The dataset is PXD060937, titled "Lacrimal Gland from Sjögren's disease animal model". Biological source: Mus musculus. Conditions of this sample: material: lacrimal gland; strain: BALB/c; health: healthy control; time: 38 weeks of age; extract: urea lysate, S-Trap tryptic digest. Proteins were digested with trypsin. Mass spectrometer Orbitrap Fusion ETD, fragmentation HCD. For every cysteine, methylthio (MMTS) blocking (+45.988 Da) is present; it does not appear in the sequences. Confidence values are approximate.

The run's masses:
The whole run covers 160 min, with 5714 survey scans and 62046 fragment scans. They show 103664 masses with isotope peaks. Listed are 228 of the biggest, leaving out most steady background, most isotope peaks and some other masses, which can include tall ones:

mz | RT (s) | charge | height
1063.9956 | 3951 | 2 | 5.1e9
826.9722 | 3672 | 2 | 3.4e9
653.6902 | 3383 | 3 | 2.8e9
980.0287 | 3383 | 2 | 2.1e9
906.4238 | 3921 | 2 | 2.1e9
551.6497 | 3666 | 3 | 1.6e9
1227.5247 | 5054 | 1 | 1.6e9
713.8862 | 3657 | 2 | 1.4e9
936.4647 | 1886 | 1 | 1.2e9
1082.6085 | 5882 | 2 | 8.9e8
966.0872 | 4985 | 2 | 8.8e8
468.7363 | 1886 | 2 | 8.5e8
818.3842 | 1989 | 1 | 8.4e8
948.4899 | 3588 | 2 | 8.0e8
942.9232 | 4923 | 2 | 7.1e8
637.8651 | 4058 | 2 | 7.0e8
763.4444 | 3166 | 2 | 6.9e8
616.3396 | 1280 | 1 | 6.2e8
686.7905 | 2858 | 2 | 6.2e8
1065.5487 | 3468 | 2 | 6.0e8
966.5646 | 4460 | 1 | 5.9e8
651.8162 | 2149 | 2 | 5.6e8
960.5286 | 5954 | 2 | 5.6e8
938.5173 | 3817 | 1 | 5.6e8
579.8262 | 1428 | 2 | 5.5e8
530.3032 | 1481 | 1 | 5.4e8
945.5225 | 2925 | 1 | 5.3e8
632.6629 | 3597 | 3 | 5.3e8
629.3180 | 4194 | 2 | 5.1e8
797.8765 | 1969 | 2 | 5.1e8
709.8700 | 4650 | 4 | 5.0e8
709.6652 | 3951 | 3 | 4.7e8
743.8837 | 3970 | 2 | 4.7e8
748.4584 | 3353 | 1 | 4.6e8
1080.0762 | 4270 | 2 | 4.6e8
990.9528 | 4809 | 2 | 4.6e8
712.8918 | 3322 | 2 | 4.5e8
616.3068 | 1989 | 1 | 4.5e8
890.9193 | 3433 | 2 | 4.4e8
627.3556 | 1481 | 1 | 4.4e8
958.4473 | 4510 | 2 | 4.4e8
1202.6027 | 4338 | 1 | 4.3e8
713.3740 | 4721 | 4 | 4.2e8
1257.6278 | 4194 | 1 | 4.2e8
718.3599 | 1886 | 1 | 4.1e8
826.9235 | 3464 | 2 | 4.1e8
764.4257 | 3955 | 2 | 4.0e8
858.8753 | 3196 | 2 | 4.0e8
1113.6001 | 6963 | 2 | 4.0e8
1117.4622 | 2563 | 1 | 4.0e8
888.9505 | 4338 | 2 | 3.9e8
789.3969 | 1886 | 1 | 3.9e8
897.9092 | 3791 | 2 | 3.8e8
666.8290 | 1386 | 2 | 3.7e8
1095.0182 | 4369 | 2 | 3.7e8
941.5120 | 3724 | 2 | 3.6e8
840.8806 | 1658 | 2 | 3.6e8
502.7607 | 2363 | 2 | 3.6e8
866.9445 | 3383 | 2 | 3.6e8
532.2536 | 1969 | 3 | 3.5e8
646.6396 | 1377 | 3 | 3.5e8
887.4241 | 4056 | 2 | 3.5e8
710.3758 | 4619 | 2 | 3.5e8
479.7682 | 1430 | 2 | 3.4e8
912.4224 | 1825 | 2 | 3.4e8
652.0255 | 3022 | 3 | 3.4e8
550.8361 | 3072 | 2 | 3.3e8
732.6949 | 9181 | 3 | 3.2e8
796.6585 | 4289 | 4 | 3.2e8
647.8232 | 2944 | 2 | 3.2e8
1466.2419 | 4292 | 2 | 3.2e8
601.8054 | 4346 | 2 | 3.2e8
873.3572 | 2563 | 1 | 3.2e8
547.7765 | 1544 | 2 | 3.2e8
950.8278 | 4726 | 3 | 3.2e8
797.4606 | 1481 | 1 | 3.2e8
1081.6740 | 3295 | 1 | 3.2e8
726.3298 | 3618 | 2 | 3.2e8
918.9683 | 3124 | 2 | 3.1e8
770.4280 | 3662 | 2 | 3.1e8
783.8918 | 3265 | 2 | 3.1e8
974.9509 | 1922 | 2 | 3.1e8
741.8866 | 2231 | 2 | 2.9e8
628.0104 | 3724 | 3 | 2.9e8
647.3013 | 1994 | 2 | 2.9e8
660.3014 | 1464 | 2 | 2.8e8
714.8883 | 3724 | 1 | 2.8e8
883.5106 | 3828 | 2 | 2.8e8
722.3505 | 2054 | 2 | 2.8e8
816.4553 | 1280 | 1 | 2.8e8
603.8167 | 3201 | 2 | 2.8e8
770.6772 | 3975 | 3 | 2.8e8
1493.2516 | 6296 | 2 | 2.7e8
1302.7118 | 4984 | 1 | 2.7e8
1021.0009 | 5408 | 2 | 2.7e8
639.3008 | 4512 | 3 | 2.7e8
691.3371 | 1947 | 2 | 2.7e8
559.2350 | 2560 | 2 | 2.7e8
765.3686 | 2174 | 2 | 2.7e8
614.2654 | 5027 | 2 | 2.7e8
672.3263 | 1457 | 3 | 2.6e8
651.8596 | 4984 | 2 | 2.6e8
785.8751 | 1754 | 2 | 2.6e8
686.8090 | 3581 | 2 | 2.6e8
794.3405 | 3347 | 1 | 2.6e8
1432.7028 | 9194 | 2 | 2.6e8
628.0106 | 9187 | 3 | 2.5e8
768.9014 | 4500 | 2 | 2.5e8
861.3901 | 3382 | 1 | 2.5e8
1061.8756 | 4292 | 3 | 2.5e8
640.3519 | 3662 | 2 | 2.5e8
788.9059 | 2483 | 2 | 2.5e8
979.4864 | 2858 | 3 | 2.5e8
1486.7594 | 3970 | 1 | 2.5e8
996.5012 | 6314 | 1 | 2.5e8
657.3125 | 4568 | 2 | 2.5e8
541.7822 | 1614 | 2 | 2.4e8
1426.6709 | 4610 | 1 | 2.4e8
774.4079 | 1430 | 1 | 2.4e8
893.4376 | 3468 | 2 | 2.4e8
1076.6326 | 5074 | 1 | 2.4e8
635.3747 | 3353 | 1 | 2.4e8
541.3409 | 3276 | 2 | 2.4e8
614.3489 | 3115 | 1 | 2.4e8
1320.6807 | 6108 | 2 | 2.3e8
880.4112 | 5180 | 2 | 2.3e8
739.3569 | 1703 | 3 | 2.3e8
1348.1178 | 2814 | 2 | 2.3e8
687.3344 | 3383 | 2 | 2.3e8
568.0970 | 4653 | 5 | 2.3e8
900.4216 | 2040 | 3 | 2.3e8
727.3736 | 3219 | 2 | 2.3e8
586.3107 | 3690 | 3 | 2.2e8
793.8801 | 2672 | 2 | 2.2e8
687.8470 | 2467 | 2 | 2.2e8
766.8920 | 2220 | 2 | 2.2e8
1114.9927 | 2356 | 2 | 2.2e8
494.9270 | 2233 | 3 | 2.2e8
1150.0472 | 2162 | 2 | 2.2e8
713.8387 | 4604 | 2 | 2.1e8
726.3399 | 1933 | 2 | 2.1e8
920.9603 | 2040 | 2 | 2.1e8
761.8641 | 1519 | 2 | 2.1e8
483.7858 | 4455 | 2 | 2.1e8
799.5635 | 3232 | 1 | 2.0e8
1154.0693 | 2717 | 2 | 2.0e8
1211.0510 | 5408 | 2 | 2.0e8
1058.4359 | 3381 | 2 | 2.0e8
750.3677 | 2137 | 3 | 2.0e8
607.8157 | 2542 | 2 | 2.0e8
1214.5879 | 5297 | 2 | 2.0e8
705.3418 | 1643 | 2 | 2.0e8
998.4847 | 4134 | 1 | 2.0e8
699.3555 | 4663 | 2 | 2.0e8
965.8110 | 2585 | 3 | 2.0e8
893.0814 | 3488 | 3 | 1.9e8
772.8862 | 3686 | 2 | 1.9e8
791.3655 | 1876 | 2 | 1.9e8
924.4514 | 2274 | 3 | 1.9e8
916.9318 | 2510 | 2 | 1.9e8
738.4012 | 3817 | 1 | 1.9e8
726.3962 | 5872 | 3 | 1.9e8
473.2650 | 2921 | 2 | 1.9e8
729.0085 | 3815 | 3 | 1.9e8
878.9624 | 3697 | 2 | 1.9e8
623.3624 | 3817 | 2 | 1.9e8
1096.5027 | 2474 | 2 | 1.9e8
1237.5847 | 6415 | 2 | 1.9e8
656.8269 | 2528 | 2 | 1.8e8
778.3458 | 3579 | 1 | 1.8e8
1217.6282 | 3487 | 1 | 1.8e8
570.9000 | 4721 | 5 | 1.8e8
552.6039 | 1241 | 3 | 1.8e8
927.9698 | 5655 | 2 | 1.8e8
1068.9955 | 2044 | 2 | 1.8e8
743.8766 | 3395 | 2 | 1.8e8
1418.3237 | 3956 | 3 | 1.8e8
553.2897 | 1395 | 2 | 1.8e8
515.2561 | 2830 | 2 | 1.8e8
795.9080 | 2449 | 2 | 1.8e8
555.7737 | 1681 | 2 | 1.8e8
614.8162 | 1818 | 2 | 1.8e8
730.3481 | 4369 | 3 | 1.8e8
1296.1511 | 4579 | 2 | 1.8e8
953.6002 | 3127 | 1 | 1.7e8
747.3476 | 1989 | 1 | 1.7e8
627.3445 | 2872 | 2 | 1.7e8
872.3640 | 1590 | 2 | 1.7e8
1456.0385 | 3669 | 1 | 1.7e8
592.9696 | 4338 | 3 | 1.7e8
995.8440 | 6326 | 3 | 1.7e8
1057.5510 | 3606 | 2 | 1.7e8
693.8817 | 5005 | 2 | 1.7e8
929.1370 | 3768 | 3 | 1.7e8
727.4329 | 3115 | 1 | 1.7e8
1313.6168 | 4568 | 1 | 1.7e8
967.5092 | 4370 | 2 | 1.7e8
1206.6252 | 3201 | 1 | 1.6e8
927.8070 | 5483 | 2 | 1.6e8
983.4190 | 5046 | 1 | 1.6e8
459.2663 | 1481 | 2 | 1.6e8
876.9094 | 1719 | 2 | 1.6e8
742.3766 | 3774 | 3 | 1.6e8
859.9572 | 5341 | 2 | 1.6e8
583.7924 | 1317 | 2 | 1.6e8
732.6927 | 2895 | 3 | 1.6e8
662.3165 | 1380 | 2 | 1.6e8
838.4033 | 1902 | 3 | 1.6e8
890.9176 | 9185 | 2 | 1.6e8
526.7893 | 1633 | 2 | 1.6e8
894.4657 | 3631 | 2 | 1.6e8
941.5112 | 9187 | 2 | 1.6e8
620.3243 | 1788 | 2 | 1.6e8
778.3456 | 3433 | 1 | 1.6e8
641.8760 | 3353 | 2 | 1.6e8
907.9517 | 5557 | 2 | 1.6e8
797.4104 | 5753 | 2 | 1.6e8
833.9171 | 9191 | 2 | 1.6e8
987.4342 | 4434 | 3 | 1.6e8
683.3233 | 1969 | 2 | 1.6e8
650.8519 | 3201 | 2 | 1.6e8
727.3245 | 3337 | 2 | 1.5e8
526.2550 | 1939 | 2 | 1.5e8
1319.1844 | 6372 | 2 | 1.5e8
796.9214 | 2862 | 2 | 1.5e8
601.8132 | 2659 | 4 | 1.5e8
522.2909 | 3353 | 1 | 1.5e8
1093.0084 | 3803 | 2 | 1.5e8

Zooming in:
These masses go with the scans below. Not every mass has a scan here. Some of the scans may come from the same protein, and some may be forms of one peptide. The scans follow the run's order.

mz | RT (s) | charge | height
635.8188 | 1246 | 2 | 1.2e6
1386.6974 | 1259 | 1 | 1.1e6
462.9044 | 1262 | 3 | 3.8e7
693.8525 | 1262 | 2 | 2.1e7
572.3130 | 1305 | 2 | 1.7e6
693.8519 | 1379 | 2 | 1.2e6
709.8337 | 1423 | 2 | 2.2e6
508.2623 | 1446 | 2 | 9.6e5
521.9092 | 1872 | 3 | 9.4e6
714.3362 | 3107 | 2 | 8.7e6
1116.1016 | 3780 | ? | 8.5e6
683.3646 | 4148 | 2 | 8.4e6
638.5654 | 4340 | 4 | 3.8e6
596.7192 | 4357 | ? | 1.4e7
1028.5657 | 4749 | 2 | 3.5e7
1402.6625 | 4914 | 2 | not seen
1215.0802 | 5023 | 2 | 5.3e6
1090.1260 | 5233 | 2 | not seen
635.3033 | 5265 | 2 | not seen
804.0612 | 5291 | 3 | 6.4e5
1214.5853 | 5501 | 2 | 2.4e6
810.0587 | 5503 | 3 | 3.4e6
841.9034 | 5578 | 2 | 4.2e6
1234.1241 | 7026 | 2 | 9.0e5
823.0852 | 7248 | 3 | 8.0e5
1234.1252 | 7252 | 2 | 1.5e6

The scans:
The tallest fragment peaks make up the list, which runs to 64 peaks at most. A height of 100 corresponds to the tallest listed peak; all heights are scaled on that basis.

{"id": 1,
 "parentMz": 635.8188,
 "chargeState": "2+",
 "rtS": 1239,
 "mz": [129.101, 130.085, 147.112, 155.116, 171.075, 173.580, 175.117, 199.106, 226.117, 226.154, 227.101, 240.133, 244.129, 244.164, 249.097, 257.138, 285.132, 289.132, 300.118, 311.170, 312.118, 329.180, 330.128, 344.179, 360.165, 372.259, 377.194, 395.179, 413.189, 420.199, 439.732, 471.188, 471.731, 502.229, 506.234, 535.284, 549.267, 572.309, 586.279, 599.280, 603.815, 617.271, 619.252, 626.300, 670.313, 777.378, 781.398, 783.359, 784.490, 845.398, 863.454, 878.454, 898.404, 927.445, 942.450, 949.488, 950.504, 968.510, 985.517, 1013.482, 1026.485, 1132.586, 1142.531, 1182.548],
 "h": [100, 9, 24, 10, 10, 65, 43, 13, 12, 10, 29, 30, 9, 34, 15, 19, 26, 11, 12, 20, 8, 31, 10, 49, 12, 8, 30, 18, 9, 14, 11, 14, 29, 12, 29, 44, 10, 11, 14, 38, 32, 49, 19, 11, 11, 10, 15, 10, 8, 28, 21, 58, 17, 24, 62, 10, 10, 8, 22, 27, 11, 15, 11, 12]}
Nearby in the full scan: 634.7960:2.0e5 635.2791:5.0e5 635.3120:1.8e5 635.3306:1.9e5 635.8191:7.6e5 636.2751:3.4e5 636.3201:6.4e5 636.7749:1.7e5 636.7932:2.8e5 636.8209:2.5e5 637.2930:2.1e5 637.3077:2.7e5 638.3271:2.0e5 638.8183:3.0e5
Labelled peaks: 344.179 y3 +PEV, 845.398 y7, 942.450 y8 +P, 471.731 y8^2+, 1013.482 y9 +A, 1142.531 y10 +E, 329.180 b3 +KEA, 670.313 b6 +PPM[+15.9949], 927.445 b8 +EK, 781.398 y7-64, 878.454 y8-64, 439.732 y8-64^2+, 949.488 y9-64, 240.133 b2-18, 311.170 b3-18, 863.454 b8-64, 603.815 p-64^2+, 471.188 internal-PPM[+15.9949]E, 502.229 internal-PM[+15.9949]EK, 599.280 internal-PPM[+15.9949]EK
Hits:
#1 KEAPPM[+15.9949]EKPEV: moderate
#2 KEAPP[+15.9949]MEKPEV: very low
These differ only in where the modification sits.

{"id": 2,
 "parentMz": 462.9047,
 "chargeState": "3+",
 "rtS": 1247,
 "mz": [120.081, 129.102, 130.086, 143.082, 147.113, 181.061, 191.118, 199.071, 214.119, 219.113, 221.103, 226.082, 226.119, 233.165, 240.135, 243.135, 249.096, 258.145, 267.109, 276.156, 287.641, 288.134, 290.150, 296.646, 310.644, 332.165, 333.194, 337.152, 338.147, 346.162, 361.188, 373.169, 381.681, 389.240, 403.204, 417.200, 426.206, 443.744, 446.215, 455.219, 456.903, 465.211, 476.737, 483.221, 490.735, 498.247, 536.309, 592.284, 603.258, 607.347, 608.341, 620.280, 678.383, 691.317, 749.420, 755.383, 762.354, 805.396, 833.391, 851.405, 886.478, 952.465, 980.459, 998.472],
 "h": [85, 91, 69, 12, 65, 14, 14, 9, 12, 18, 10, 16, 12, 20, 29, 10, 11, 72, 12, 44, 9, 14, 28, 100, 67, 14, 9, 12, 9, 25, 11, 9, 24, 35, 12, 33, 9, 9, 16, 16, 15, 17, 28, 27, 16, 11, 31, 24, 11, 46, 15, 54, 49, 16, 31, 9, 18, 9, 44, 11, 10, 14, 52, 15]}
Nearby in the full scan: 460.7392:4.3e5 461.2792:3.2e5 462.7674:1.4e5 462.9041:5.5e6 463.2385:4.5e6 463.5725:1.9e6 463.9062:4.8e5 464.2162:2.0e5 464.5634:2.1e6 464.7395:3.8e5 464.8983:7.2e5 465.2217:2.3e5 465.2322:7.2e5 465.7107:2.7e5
Labelled peaks: 147.113 y1 +K, 276.156 y2 +E, 389.240 y3 +I, 536.309 y4 +F, 607.347 y5 +A, 678.383 y6 +A, 749.420 y7 +A, 886.478 y8 +H, 443.744 y8^2+, 851.405 b8, 426.206 b8^2+, 998.472 b9 +F, 129.102 y1-18, 130.086 y1-17, 258.145 y2-18, 226.082 b2-18, 483.221 b4-18, 620.280 b5-18, 310.644 b5-18^2+, 691.317 b6-18, 346.162 b6-18^2+, 762.354 b7-18, 381.681 b7-18^2+, 833.391 b8-18, 417.200 b8-18^2+, 980.459 b9-18, 490.735 b9-18^2+, 456.903 p-18^3+, 143.082 internal-AA, 191.118 internal-AF-28, 214.119 internal-AAA, 219.113 internal-AF, 243.135 internal-IE, 249.096 internal-EH-18, 267.109 internal-EH, 290.150 internal-AAF, 338.147 internal-EHA, 361.188 internal-AAAF, 120.081 F immonium
Hits:
#1 ENKEHAAAFIEK: very high

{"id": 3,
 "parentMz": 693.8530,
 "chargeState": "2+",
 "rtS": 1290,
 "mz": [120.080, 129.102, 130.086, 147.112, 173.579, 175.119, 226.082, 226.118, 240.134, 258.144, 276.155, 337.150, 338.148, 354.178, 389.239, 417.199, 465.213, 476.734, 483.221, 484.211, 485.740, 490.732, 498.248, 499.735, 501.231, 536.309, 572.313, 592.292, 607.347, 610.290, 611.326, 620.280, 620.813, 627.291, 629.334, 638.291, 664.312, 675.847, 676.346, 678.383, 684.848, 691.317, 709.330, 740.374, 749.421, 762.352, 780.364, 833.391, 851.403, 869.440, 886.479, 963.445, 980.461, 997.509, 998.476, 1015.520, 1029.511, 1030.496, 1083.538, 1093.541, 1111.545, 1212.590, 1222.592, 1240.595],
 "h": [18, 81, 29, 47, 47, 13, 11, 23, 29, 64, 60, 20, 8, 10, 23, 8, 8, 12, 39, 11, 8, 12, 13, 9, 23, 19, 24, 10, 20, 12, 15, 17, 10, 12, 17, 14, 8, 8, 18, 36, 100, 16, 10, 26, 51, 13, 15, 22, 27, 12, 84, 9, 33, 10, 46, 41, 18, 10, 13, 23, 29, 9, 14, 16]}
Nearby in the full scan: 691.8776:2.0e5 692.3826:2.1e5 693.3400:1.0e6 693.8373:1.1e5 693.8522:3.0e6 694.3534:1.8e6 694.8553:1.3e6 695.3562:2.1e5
The same neutral mass as scan 2, at another charge. Shared peaks include scan 2's y1, y2, y3, y4, y5, y6, y7 and y8.
Labelled peaks: 147.112 y1 +K, 276.155 y2 +E, 389.239 y3 +I, 536.309 y4 +F, 607.347 y5 +A, 678.383 y6 +A, 749.421 y7 +A, 886.479 y8 +H, 1015.520 y9 +E, 572.313 y10^2+ +K, 629.334 y11^2+ +N, 501.231 b4, 638.291 b5 +H, 709.330 b6 +A, 780.364 b7 +A, 851.403 b8 +A, 998.476 b9 +F, 499.735 b9^2+, 1111.545 b10 +I, 1240.595 b11 +E, 129.102 y1-18, 130.086 y1-17, 258.144 y2-18, 997.509 y9-18, 226.082 b2-18, 354.178 b3-18, 483.221 b4-18, 620.280 b5-18, 691.317 b6-18, 762.352 b7-18, 833.391 b8-18, 417.199 b8-18^2+, 980.461 b9-18, 490.732 b9-18^2+, 1093.541 b10-18, 1222.592 b11-18, 684.848 p-18^2+, 338.148 internal-EHA, 120.080 F immonium
Hits:
#1 ENKEHAAAFIEK: very high

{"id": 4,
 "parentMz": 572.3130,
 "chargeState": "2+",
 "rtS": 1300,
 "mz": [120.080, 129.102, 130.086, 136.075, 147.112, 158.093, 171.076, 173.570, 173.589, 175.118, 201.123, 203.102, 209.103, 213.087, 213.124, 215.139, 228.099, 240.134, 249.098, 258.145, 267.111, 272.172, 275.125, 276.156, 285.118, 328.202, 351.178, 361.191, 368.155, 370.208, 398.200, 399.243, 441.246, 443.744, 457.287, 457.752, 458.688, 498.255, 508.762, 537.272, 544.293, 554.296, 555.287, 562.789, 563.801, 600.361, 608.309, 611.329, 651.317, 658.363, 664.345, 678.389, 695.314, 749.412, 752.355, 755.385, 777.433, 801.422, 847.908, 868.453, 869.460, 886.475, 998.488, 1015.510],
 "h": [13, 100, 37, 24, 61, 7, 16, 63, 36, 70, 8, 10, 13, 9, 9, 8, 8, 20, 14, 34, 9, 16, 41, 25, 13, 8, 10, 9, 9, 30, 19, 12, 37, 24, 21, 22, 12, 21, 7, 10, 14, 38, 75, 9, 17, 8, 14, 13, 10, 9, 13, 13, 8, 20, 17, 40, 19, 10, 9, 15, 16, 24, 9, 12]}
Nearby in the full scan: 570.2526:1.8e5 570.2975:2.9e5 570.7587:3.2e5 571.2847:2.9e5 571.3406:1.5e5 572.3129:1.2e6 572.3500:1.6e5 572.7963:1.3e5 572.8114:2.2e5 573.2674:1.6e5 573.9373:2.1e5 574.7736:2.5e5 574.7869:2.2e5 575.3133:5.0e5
Compared with scan 3, this peptide measures about 243.08 Da lighter. Recurring here: that scan's y1, y2, y6, y7, y8 and y9. Shifted by that mass: that scan's b4 to 258.145 (b2 here), b7 to 537.272 (b5 here), b8 to 608.309 (b6 here), b9 to 755.385 (b7 here), b10 to 868.453 (b8 here).
Labelled peaks: 147.112 y1 +K, 276.156 y2 +E, 678.389 y6, 749.412 y7 +A, 886.475 y8 +H, 443.744 y8^2+, 1015.510 y9 +E, 258.145 b2 +KE, 537.272 b5 +HAA, 608.309 b6 +A, 755.385 b7 +F, 868.453 b8 +I, 129.102 y1-18, 130.086 y1-17, 869.460 y8-17, 998.488 y9-17, 240.134 b2-18, 563.801 p-17^2+, 351.178 internal-HAAA, 120.080 F immonium
Hits:
#1 KEHAAAFIEK: very high

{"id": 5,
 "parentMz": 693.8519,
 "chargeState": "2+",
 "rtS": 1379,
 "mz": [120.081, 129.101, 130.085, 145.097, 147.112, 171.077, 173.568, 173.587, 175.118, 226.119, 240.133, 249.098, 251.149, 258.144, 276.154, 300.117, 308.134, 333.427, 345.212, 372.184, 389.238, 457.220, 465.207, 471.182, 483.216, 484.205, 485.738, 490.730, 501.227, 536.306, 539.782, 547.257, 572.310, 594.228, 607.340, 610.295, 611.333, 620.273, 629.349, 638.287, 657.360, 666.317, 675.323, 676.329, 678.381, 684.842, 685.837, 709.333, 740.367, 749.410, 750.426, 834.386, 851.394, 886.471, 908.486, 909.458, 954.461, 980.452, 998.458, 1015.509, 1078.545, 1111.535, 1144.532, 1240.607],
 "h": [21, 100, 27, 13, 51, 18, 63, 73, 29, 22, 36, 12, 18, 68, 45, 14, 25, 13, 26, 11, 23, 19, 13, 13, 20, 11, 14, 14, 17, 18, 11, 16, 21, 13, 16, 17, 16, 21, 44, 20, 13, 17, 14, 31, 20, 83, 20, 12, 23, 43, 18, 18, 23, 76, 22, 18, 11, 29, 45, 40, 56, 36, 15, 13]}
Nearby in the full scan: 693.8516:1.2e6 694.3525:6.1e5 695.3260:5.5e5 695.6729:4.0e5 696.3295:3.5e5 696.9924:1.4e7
The same precursor as scan 3. Shared peaks include scan 3's y3, y4, y5, y6, y7, y8, y9 and y10^2+.
Labelled peaks: 147.112 y1 +K, 276.154 y2 +E, 389.238 y3 +I, 536.306 y4 +F, 607.340 y5 +A, 678.381 y6 +A, 749.410 y7 +A, 886.471 y8 +H, 1015.509 y9 +E, 572.310 y10^2+ +K, 372.184 b3 +ENK, 501.227 b4 +E, 638.287 b5 +H, 709.333 b6 +A, 851.394 b8 +AA, 998.458 b9 +F, 1111.535 b10 +I, 1240.607 b11 +E, 129.101 y1-18, 130.085 y1-17, 258.144 y2-18, 483.216 b4-18, 484.205 b4-17, 620.273 b5-18, 834.386 b8-17, 980.452 b9-18, 490.730 b9-18^2+, 684.842 p-18^2+, 120.081 F immonium
Hits:
#1 ENKEHAAAFIEK: very high

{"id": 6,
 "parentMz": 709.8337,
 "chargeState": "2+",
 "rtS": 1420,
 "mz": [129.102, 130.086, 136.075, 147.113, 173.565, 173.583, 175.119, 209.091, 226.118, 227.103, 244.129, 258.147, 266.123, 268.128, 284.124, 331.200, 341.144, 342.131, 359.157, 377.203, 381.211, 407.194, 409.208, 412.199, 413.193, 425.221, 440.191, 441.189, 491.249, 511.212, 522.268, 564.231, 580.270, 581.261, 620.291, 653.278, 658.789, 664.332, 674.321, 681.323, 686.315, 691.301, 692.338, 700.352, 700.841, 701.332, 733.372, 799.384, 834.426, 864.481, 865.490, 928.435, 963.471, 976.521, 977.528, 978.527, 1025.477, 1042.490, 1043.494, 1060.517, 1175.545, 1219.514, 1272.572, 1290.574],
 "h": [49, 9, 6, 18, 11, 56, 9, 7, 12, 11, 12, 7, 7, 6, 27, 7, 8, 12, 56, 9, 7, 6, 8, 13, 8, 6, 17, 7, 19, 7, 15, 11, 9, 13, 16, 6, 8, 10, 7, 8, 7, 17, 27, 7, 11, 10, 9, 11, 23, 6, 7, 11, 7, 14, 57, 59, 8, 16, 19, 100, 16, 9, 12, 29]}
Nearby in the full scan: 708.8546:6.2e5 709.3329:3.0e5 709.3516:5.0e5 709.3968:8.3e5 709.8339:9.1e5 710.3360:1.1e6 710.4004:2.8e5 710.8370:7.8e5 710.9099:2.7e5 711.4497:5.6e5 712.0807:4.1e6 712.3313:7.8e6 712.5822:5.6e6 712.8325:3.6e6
Labelled peaks: 147.113 y1 +K, 377.203 y3 +TE, 491.249 y4 +N, 620.291 y5 +E, 733.372 y6 +L, 834.426 y7 +T, 963.471 y8 +E, 1060.517 y9 +P, 1175.545 y10 +D, 1290.574 y11 +D, 244.129 b2 +KD, 359.157 b3 +D, 799.384 b7, 928.435 b8 +E, 1272.572 b11 +NTE, 129.102 y1-18, 130.086 y1-17, 258.147 y2-18, 409.208 y7-17^2+, 1042.490 y9-18, 1043.494 y9-17, 226.118 b2-18, 227.103 b2-17, 341.144 b3-18, 342.131 b3-17, 700.841 p-18^2+, 701.332 p-17^2+
Hits:
#1 KDDPETLENTEK: very high

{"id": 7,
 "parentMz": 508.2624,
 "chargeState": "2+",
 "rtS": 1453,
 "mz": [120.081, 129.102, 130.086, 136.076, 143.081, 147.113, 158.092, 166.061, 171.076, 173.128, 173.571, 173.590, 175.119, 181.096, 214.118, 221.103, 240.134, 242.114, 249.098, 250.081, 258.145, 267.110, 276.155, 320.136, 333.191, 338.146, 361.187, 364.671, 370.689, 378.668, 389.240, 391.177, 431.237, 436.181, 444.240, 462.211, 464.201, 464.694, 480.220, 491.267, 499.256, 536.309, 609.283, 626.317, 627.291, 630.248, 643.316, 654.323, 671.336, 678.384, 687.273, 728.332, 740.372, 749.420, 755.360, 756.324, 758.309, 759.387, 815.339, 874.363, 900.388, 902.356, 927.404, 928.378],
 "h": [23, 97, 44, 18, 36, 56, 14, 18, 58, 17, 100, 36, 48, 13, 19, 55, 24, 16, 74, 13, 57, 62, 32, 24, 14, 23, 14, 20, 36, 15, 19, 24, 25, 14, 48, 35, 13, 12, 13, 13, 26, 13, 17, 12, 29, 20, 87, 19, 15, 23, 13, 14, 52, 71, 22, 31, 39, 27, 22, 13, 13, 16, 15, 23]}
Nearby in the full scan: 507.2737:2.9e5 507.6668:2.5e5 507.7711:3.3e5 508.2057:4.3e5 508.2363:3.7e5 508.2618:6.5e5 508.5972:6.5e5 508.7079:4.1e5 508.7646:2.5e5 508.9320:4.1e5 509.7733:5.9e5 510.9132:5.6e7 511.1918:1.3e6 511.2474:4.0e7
Against scan 4, this peptide measures about 128.10 Da lighter. Shared peaks include scan 4's y1, y2, y6 and y7. Shifted by that mass: scan 4's b6 to 480.220 (b5 here), b7 to 627.291 (b6 here).
Labelled peaks: 147.113 y1 +K, 276.155 y2 +E, 389.240 y3 +I, 536.309 y4 +F, 678.384 y6 +AA, 749.420 y7 +A, 267.110 b2 +EH, 338.146 b3 +A, 480.220 b5 +AA, 627.291 b6 +F, 740.372 b7 +I, 370.689 b7^2+, 129.102 y1-18, 130.086 y1-17, 258.145 y2-18, 249.098 b2-18, 320.136 b3-18, 391.177 b4-18, 462.211 b5-18, 609.283 b6-18, 499.256 p-18^2+, 214.118 internal-AAA, 361.187 internal-AAAF, 120.081 F immonium
Hits:
#1 EHAAAFIEK: very high

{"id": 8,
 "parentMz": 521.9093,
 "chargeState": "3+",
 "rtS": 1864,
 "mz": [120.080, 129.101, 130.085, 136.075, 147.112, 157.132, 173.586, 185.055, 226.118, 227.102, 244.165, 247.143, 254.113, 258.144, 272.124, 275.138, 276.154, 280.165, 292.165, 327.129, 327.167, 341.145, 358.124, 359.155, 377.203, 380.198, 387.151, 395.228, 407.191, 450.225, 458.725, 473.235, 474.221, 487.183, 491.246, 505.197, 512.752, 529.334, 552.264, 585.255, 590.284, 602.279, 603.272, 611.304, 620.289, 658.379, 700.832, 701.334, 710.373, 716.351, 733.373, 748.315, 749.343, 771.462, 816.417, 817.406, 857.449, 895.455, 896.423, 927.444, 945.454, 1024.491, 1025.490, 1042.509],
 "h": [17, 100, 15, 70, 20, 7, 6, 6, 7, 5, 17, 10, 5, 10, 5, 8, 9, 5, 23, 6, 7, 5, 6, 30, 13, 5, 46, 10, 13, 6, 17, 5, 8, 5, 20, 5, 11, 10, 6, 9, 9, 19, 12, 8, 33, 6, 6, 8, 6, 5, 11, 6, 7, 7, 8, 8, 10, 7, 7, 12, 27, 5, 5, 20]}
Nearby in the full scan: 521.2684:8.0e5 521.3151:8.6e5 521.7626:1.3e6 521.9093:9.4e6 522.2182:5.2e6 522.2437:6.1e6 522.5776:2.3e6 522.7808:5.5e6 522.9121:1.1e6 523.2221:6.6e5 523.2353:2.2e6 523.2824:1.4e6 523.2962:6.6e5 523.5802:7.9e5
Against scan 6, the neutral mass is about 145.05 Da heavier. Recurring here: that scan's y1, y3, y4, y5 and y6.
Labelled peaks: 147.112 y1 +K, 276.154 y2 +E, 377.203 y3 +T, 491.246 y4 +N, 620.289 y5 +E, 733.373 y6 +L, 816.417 y7 +T[-18.0106], 945.454 y8 +E, 473.235 y8^2+, 1042.509 y9 +P, 700.832 y12^2+ +KDD, 292.165 b2 +YK, 407.191 b3 +D, 748.315 b6 +DPE, 129.101 y1-18, 130.085 y1-17, 258.144 y2-18, 474.221 y4-17, 602.279 y5-18, 603.272 y5-17, 716.351 y6-17, 927.444 y8-18, 1024.491 y9-18, 1025.490 y9-17, 512.752 y9-18^2+, 275.138 b2-17, 505.197 b4-17, 585.255 b10-18^2+, 227.102 internal-PE, 359.155 internal-KDD, 552.264 internal-PET[-18.0106]LE, 136.075 Y immonium, 701.334 y12^2+ 13C
Hits:
#1 YKDDPET[-18.0106]LENTEK: high

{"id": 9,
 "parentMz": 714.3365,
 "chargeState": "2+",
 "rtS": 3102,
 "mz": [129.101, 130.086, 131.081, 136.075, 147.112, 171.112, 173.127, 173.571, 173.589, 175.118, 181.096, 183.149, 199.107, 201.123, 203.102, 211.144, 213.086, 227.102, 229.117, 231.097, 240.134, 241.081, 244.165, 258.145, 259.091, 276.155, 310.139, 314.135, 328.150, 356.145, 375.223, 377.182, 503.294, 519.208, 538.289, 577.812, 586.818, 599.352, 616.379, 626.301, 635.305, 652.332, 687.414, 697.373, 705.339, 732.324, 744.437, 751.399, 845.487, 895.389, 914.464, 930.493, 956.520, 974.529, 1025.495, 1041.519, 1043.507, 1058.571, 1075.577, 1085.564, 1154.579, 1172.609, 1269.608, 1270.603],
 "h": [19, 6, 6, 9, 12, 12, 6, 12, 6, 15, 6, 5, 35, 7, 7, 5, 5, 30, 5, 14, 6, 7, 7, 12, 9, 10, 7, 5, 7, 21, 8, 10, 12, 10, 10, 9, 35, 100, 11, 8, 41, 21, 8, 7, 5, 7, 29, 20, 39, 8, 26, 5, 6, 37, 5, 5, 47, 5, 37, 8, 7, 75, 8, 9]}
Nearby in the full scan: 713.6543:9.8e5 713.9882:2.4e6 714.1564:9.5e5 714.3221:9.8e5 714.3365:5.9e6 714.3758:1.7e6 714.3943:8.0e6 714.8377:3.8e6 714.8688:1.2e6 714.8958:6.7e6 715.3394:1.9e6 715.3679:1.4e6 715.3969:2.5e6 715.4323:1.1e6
Labelled peaks: 147.112 y1 +K, 276.155 y2 +E, 375.223 y3 +V, 538.289 y4 +Y, 652.332 y5 +N, 751.399 y6 +V, 914.464 y7 +Y, 1043.507 y8 +E, 1269.608 y10 +PE, 635.305 y10^2+, 129.101 y1-18, 130.086 y1-17, 258.145 y2-18, 1025.495 y8-18, 626.301 y10-18^2+, 131.081 a2, 705.339 p-18^2+, 310.139 internal-TPE-18, 328.150 internal-TPE, 356.145 internal-PEE, 377.182 internal-YVN, 519.208 internal-PEEY, 732.324 internal-PEEYVN, 136.075 Y immonium, 1270.603 y10 13C
Hits:
#1 GTPEEYVNYVEK: very high

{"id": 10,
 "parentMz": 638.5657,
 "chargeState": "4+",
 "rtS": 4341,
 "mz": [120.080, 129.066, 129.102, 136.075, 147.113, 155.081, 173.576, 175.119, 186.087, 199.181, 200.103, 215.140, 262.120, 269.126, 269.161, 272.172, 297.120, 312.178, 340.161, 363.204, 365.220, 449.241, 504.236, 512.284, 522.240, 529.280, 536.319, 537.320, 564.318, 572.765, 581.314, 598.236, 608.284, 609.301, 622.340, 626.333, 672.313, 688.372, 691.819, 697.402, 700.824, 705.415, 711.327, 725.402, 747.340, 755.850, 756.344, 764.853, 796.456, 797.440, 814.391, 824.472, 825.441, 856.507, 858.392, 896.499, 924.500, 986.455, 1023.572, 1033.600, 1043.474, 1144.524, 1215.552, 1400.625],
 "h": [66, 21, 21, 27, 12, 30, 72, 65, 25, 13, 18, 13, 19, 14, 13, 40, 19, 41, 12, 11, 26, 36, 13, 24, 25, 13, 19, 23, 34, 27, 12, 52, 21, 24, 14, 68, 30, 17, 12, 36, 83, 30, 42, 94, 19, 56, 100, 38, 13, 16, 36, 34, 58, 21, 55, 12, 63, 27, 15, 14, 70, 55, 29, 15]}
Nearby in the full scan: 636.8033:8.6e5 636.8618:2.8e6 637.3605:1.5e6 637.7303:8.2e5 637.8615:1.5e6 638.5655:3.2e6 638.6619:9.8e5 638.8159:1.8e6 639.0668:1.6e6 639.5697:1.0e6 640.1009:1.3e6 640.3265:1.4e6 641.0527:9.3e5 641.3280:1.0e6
Labelled peaks: 175.119 y1 +R, 312.178 y2 +H, 449.241 y3 +H, 598.236 y4 +C, 711.327 y5 +L, 858.392 y6 +F, 986.455 y7 +Q, 1043.474 y8 +G, 522.240 y8^2+, 1144.524 y9 +T, 572.765 y9^2+, 1215.552 y10 +A, 608.284 y10^2+, 672.313 y12^2+ +GA, 1400.625 y13 +G, 700.824 y13^2+, 764.853 y14^2+ +Q, 814.391 y15^2+ +V, 129.066 b2 +AG, 200.103 b3 +A, 564.318 b7, 825.441 b9 +FN, 924.500 b10 +V, 1023.572 b11 +V, 691.819 y13-18^2+, 755.850 y14-18^2+, 756.344 y14-17^2+, 536.319 a7, 797.440 a9, 155.081 internal-PG, 186.087 internal-QG, 262.120 internal-FN, 365.220 internal-PPGL, 529.280 internal-PGLFN, 626.333 internal-PPGLFN, 120.080 F immonium
Hits:
#1 AGAPPGLFNVVQGGAATGQFLCHHR: very high

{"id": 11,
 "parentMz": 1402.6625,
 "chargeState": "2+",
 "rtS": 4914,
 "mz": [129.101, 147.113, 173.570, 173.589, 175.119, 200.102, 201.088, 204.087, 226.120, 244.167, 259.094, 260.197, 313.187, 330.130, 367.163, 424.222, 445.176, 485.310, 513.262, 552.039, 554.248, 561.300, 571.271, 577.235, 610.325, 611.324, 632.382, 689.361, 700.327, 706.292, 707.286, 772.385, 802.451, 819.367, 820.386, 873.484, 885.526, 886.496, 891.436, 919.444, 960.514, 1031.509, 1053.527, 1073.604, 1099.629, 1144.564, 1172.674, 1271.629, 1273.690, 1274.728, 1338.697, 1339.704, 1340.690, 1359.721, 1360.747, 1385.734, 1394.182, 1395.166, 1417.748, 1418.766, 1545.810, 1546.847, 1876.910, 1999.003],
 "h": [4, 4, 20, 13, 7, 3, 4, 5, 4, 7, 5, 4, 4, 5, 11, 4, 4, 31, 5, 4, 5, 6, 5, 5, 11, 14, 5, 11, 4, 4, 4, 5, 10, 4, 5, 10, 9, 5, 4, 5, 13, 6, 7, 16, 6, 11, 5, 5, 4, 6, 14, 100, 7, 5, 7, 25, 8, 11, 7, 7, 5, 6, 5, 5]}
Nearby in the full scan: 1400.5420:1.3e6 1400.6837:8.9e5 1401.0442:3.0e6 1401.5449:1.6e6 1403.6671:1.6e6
Labelled peaks: 175.119 y1 +R, 561.300 y5, 689.361 y6 +Q, 802.451 y7 +I, 873.484 y8 +A, 960.514 y9 +S, 1073.604 y10 +L, 1172.674 y11 +V, 1273.690 y12 +T, 1360.747 y13 +S, 1417.748 y14 +G, 1545.810 y15 +Q, 1876.910 y18 +DTD, 313.187 b3 +QLA, 571.271 b5 +EE, 700.327 b6 +E, 424.222 b4-18, 554.248 b5-17, 330.130 internal-AEE, 445.176 internal-PMDT
Hits:
#1 QLAEEEPMDTDQGSTVLSAIQSEVAR: very high

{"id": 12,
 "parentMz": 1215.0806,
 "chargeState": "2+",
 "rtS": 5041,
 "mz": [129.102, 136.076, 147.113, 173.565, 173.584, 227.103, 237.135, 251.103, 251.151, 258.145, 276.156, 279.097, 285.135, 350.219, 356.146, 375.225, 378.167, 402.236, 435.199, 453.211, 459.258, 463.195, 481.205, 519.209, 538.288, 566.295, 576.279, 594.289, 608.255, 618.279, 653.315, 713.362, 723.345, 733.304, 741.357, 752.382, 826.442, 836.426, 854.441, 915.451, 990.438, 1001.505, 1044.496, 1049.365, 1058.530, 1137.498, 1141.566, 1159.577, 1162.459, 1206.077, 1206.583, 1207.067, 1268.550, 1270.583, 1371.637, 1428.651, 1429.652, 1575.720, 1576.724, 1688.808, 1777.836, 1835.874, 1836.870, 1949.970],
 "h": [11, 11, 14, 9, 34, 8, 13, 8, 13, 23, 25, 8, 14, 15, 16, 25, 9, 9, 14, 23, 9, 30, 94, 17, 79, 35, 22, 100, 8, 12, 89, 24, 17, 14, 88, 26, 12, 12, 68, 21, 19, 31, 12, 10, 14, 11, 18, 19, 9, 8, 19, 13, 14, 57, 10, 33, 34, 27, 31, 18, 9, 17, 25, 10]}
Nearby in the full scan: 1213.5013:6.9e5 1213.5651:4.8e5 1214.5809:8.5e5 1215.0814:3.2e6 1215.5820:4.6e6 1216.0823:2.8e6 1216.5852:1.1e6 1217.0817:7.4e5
Relative to scan 9, this peptide measures about 1001.49 Da heavier. Shared peaks include scan 9's y1, y2, y3 and y4.
Labelled peaks: 147.113 y1 +K, 276.156 y2 +E, 375.225 y3 +V, 538.288 y4 +Y, 653.315 y5 +N[+0.9840], 752.382 y6 +V, 915.451 y7 +Y, 1044.496 y8 +E, 1270.583 y10 +PE, 1371.637 y11 +T, 1428.651 y12 +G, 1575.720 y13 +F, 1688.808 y14 +L, 1835.874 y15 +F, 481.205 b4, 594.289 b5 +L, 741.357 b6 +F, 854.441 b7 +L, 1001.505 b8 +F, 1058.530 b9 +G, 1159.577 b10 +T, 129.102 y1-18, 258.145 y2-18, 463.195 b4-18, 576.279 b5-18, 723.345 b6-18, 836.426 b7-18, 1141.566 b10-18, 453.211 a4, 566.295 a5, 713.362 a6, 826.442 a7, 1206.077 p-18^2+, 227.103 internal-PE, 237.135 internal-VH, 251.103 internal-N[+0.9840]Y-28, 251.151 internal-HL, 279.097 internal-N[+0.9840]Y, 350.219 internal-VHL, 356.146 internal-PEE, 378.167 internal-YVN[+0.9840], 519.209 internal-PEEY, 618.279 internal-PEEYV, 733.304 internal-PEEYVN[+0.9840], 136.076 Y immonium, 1206.583 p-18^2+ 13C, 1429.652 y12 13C, 1576.724 y13 13C, 1836.870 y15 13C
Hits:
#1 EDVHLFLFGTPEEYVN[+0.9840]YVEK: very high

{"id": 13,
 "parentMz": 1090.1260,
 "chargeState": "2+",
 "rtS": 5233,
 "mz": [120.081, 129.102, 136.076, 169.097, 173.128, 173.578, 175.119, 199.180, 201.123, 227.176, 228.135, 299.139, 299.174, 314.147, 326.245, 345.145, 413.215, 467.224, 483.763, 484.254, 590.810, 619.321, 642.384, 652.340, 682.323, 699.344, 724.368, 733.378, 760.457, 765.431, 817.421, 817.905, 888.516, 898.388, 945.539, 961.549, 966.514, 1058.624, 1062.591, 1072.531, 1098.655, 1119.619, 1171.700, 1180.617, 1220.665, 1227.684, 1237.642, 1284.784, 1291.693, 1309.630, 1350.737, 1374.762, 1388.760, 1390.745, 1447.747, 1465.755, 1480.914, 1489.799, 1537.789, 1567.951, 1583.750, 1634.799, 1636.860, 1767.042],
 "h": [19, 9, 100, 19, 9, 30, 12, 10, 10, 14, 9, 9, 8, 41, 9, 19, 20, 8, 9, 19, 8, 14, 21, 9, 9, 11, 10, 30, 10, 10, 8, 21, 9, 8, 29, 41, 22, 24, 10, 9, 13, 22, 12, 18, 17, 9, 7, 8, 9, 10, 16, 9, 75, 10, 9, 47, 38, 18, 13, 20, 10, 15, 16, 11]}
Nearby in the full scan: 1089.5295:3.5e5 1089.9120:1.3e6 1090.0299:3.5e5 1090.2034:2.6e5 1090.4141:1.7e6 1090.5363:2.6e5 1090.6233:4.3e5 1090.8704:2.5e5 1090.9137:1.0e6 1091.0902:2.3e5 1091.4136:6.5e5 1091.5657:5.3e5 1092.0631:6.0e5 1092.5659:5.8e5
Labelled peaks: 760.457 y7, 888.516 y9 +GA, 945.539 y10 +G, 1058.624 y11 +L, 1171.700 y12 +L, 1284.784 y13 +L, 1480.914 y15 +PV, 1567.951 y16 +S, 1767.042 y18 +AQ, 314.147 b3 +NAQ, 413.215 b4 +V, 484.254 b5 +A, 699.344 b7 +QS, 129.102 y1-18, 467.224 b5-17, 682.323 b7-17, 228.135 internal-LGG, 299.174 internal-AQV, 326.245 internal-VLL
Hits:
#1 NAQVAQSPVLLLGGAASTLLQK: very high

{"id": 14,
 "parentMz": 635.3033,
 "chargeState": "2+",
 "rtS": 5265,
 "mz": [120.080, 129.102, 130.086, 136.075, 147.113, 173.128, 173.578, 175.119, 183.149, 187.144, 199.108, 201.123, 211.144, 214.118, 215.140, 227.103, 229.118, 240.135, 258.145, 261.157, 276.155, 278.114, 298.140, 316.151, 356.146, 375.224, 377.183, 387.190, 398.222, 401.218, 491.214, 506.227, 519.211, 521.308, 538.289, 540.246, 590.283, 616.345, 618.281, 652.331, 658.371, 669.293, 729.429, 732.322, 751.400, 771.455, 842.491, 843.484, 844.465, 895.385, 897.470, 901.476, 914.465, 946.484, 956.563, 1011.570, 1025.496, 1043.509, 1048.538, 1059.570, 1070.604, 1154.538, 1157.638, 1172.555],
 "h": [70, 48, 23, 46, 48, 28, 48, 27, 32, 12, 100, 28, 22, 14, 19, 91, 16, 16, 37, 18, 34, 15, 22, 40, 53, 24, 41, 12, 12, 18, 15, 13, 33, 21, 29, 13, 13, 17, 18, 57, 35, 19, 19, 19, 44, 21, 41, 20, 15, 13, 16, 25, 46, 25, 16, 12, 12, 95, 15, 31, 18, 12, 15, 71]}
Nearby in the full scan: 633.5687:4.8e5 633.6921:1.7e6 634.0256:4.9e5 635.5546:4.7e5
Against scan 9, this peptide measures about 158.07 Da lighter. Shared peaks include that scan's y1, y2, y3, y4, y5, y6, y7 and y8.
Labelled peaks: 147.113 y1 +K, 276.155 y2 +E, 375.224 y3 +V, 538.289 y4 +Y, 652.331 y5 +N, 751.400 y6 +V, 914.465 y7 +Y, 1043.509 y8 +E, 1172.555 y9 +E, 227.103 b2 +PE, 356.146 b3 +E, 519.211 b4 +Y, 618.281 b5 +V, 732.322 b6 +N, 895.385 b7 +Y, 129.102 y1-18, 130.086 y1-17, 258.145 y2-18, 1025.496 y8-18, 1154.538 y9-18, 199.108 a2, 491.214 a4, 590.283 a5, 201.123 internal-VE-28, 214.118 internal-VN, 229.118 internal-VE, 278.114 internal-NY, 377.183 internal-YVN, 506.227 internal-EYVN, 540.246 internal-YVNY, 136.075 Y immonium
Hits:
#1 PEEYVNYVEK: very high

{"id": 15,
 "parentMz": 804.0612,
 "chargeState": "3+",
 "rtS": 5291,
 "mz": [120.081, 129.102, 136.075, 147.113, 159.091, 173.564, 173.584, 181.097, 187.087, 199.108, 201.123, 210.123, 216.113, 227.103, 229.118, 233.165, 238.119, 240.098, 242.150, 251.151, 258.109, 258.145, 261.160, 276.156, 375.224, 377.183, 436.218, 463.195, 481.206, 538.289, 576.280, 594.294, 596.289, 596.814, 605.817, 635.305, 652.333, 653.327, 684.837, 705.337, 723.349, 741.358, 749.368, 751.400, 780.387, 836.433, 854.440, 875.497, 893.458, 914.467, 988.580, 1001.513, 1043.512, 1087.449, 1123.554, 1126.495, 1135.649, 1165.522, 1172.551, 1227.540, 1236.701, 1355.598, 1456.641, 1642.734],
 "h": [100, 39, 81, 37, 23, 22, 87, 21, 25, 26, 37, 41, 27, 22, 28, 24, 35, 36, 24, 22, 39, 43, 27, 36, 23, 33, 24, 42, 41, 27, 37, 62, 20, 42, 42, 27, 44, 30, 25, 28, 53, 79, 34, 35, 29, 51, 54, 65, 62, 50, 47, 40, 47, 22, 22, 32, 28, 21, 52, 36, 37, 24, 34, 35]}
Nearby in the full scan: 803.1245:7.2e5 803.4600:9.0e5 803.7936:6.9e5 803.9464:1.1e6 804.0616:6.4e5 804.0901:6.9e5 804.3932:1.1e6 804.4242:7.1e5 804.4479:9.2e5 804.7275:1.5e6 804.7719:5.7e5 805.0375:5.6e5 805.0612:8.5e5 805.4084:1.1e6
Against scan 12, the neutral mass is about 18.98 Da lighter. The peaks in common include scan 12's b5, b6, b7, b8, y1, y2, y3 and y4.
Labelled peaks: 147.113 y1 +K, 276.156 y2 +E, 375.224 y3 +V, 538.289 y4 +Y, 652.333 y5 +N, 751.400 y6 +V, 914.467 y7 +Y, 1043.512 y8 +E, 1172.551 y9 +E, 635.305 y10^2+ +P, 705.337 y12^2+ +GT[-18.0106], 481.206 b4, 594.294 b5 +L, 741.358 b6 +F, 854.440 b7 +L, 1001.513 b8 +F, 129.102 y1-18, 258.145 y2-18, 463.195 b4-18, 576.280 b5-18, 723.349 b6-18, 836.433 b7-18, 1123.554 b10-18, 181.097 internal-T[-18.0106]P, 199.108 internal-PE-28, 201.123 internal-VE-28, 227.103 internal-PE, 229.118 internal-VE, 233.165 internal-LF-28, 238.119 internal-GT[-18.0106]P, 251.151 internal-HL, 261.160 internal-LF, 377.183 internal-YVN, 120.081 F immonium, 136.075 Y immonium
Hits:
#1 EDVHLFLFGT[-18.0106]PEEYVNYVEK: high

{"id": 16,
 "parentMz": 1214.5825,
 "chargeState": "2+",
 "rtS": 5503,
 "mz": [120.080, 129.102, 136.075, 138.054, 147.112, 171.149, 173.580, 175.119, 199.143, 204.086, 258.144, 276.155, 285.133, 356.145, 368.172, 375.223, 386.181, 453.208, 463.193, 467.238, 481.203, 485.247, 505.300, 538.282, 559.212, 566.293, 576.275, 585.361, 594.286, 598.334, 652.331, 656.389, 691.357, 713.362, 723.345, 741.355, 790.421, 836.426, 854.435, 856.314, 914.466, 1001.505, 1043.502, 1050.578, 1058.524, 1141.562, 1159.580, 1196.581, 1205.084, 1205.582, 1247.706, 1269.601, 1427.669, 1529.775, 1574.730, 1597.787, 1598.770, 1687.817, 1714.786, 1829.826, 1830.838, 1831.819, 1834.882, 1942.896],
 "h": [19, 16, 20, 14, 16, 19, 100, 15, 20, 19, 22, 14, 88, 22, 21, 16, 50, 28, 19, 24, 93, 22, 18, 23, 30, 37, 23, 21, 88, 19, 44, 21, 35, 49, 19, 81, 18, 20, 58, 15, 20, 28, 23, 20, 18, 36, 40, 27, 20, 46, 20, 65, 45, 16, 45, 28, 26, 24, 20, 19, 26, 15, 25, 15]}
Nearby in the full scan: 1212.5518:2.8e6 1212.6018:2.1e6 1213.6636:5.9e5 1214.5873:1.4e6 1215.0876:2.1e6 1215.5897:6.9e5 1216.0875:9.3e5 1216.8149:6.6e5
Relative to scan 12, this peptide measures about 1.00 Da lighter. Recurring here: scan 12's b7, b8, b9, b10, y1, y2, y3 and y4. Moved by the same mass: that scan's y5 to 652.331, y7 to 914.466, y8 to 1043.502, y10 to 1269.601, y12 to 1427.669.
Labelled peaks: 147.112 y1 +K, 276.155 y2 +E, 375.223 y3 +V, 538.282 y4 +Y, 652.331 y5 +N, 914.466 y7 +YV, 1043.502 y8 +E, 1269.601 y10 +PE, 1427.669 y12 +GT, 1574.730 y13 +F, 1687.817 y14 +L, 1834.882 y15 +F, 481.203 b4, 594.286 b5 +L, 741.355 b6 +F, 854.435 b7 +L, 1001.505 b8 +F, 1058.524 b9 +G, 1159.580 b10 +T, 129.102 y1-18, 258.144 y2-18, 463.193 b4-18, 576.275 b5-18, 723.345 b6-18, 836.426 b7-18, 1141.562 b10-18, 453.208 a4, 566.293 a5, 713.362 a6, 1205.582 p-18^2+, 356.145 internal-PEE, 120.080 F immonium, 136.075 Y immonium
Hits:
#1 EDVHLFLFGTPEEYVNYVEK: very high

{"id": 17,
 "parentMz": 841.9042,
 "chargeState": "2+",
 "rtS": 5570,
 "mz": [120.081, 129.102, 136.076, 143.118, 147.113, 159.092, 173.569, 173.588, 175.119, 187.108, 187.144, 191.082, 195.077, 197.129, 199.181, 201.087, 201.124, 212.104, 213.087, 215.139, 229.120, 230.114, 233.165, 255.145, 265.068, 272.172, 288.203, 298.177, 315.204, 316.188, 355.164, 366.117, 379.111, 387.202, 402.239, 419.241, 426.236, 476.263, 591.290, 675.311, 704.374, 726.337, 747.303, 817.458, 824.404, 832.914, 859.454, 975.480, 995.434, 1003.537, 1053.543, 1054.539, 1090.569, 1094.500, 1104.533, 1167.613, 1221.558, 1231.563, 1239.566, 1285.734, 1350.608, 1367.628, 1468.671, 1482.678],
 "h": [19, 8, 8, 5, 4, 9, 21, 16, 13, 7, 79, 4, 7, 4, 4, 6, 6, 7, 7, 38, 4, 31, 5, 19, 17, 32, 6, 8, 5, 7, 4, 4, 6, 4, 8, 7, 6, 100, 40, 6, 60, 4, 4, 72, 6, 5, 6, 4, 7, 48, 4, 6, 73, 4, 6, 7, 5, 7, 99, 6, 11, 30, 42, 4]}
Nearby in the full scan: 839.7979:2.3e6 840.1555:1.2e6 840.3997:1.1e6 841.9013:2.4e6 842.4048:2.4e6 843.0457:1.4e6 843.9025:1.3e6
Labelled peaks: 175.119 y1 +R, 272.172 y2 +P, 419.241 y3 +F, 476.263 y4 +G, 591.290 y5 +D, 704.374 y6 +L, 817.458 y7 +L, 1003.537 y8 +W, 1090.569 y9 +S, 1239.566 y10 +C, 1367.628 y11 +Q, 1468.671 y12 +T, 215.139 b2 +TL, 316.188 b3 +T, 255.145 y2-17, 1221.558 y10-18, 1350.608 y11-17, 675.311 y11-18^2+, 197.129 b2-18, 298.177 b3-18, 426.236 b4-18, 187.144 a2, 201.124 internal-LD-28, 212.104 internal-TQ-18, 229.120 internal-LD, 230.114 internal-TQ, 379.111 internal-TQC, 387.202 internal-SWL, 120.081 F immonium, 159.092 W immonium
Hits:
#1 TLTQCSWLLDGFPR: very high

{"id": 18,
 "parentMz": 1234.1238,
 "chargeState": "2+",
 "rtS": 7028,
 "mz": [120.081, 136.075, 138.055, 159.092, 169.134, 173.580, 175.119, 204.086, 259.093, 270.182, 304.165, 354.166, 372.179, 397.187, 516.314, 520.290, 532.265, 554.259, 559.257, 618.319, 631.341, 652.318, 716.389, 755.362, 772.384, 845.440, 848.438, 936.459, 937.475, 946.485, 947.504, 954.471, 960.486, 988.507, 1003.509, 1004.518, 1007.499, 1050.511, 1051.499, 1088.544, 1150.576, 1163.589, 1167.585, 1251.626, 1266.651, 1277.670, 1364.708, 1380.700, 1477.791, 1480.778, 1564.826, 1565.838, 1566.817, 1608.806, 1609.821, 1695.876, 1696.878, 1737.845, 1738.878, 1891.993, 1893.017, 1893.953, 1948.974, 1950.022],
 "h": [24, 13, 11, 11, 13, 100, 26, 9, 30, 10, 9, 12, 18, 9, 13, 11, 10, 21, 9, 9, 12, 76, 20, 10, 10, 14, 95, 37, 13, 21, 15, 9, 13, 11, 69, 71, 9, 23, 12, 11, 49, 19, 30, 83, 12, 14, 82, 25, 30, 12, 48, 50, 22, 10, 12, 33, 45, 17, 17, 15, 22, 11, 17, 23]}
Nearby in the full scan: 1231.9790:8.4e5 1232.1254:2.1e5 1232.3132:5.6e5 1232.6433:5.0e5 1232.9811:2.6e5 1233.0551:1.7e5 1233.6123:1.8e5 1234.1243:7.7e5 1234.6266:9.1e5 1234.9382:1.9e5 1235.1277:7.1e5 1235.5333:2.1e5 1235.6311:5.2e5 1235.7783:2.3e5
Labelled peaks: 175.119 y1 +R, 304.165 y2 +E, 516.314 y4 +VL, 716.389 y6 +AE, 845.440 y7 +E, 946.485 y8 +T, 1003.509 y9 +G, 1150.576 y10 +F, 1251.626 y11 +T, 1364.708 y12 +L, 1477.791 y13 +I, 1564.826 y14 +S, 1695.876 y15 +M, 848.438 y15^2+, 1891.993 y17 +PV, 259.093 b2 +EE, 372.179 b3 +I, 772.384 b7, 354.166 b3-18, 120.081 F immonium, 1004.518 y9 13C, 1565.838 y14 13C, 1696.878 y15 13C
Hits:
#1 EEIFGPVMSILTFGTEAEVLER: very high

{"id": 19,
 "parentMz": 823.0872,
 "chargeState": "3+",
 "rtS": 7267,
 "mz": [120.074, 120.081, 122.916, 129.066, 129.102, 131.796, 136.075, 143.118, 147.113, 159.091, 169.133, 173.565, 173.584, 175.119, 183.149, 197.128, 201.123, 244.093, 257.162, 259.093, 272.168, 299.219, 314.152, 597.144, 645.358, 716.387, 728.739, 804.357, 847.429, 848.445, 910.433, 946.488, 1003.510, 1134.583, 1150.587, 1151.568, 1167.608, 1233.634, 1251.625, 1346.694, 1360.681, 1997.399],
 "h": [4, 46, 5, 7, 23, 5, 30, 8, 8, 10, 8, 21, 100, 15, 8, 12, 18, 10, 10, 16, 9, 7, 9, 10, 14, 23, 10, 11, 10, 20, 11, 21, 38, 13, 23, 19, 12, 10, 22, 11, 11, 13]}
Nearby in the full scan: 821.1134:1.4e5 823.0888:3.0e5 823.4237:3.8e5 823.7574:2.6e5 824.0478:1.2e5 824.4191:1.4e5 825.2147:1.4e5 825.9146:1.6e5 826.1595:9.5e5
Same neutral mass as scan 18, at another charge, but 4 min later. Shared peaks include scan 18's b2, y1, y6, y8, y9, y10, y11 and y15^2+.
Labelled peaks: 175.119 y1 +R, 645.358 y5, 716.387 y6 +A, 946.488 y8 +TE, 1003.510 y9 +G, 1150.587 y10 +F, 1251.625 y11 +T, 848.445 y15^2+, 259.093 b2 +EE, 1233.634 y11-18, 1346.694 y12-18, 120.081 F immonium
Hits:
#1 EEIFGPVMSILTFGTEAEVLER: high

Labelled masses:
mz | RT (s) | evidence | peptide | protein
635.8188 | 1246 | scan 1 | KEAPPM[+15.9949]EKPEV (site uncertain) | Rps15
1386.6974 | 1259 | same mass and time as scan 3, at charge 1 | ENKEHAAAFIEK | Scgb1b2
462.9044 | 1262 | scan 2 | ENKEHAAAFIEK | Scgb1b2
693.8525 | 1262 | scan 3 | ENKEHAAAFIEK | Scgb1b2
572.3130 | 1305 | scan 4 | KEHAAAFIEK | Scgb1b2
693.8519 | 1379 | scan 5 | ENKEHAAAFIEK | Scgb1b2
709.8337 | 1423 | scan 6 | KDDPETLENTEK | Scgb1b2
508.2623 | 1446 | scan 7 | EHAAAFIEK | Scgb1b2
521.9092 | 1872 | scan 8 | YKDDPET[-18.0106]LENTEK | Scgb1b2
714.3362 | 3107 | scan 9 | GTPEEYVNYVEK | Scgb1b2
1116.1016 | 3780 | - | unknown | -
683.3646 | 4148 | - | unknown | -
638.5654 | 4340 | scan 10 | AGAPPGLFNVVQGGAATGQFLCHHR | Aldh9a1
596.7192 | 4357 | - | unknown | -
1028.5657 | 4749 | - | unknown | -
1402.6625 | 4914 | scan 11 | QLAEEEPMDTDQGSTVLSAIQSEVAR | Uchl5
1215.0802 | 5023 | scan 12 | EDVHLFLFGTPEEYVN[+0.9840]YVEK | Scgb1b2
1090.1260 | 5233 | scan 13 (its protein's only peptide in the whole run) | NAQVAQSPVLLLGGAASTLLQK | Ilvbl (rests on one peptide)
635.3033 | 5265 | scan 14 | PEEYVNYVEK | Scgb1b2
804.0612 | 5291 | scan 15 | EDVHLFLFGT[-18.0106]PEEYVNYVEK | Scgb1b2
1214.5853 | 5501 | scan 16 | EDVHLFLFGTPEEYVNYVEK | Scgb1b2
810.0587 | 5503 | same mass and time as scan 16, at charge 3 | EDVHLFLFGTPEEYVNYVEK | Scgb1b2
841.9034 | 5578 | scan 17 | TLTQCSWLLDGFPR | Ak3
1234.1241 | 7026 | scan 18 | EEIFGPVMSILTFGTEAEVLER | Aldh9a1
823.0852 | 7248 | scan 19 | EEIFGPVMSILTFGTEAEVLER | Aldh9a1
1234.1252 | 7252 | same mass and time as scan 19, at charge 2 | EEIFGPVMSILTFGTEAEVLER | Aldh9a1

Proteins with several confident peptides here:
- Scans 2, 3, 4, 5, 6, 7, 8, 9, 12, 14, 15 and 16: 8 peptides of ABPA2 (Scgb1b2, O35176). These scans cover residues 31-63 and 75-86 of its 93 residues.
- Scans 10, 18 and 19: 2 peptides of 4-trimethylaminobutyraldehyde dehydrogenase (Aldh9a1, Q9JLJ2). These scans cover residues 199-223 and 390-411 of its 494 residues.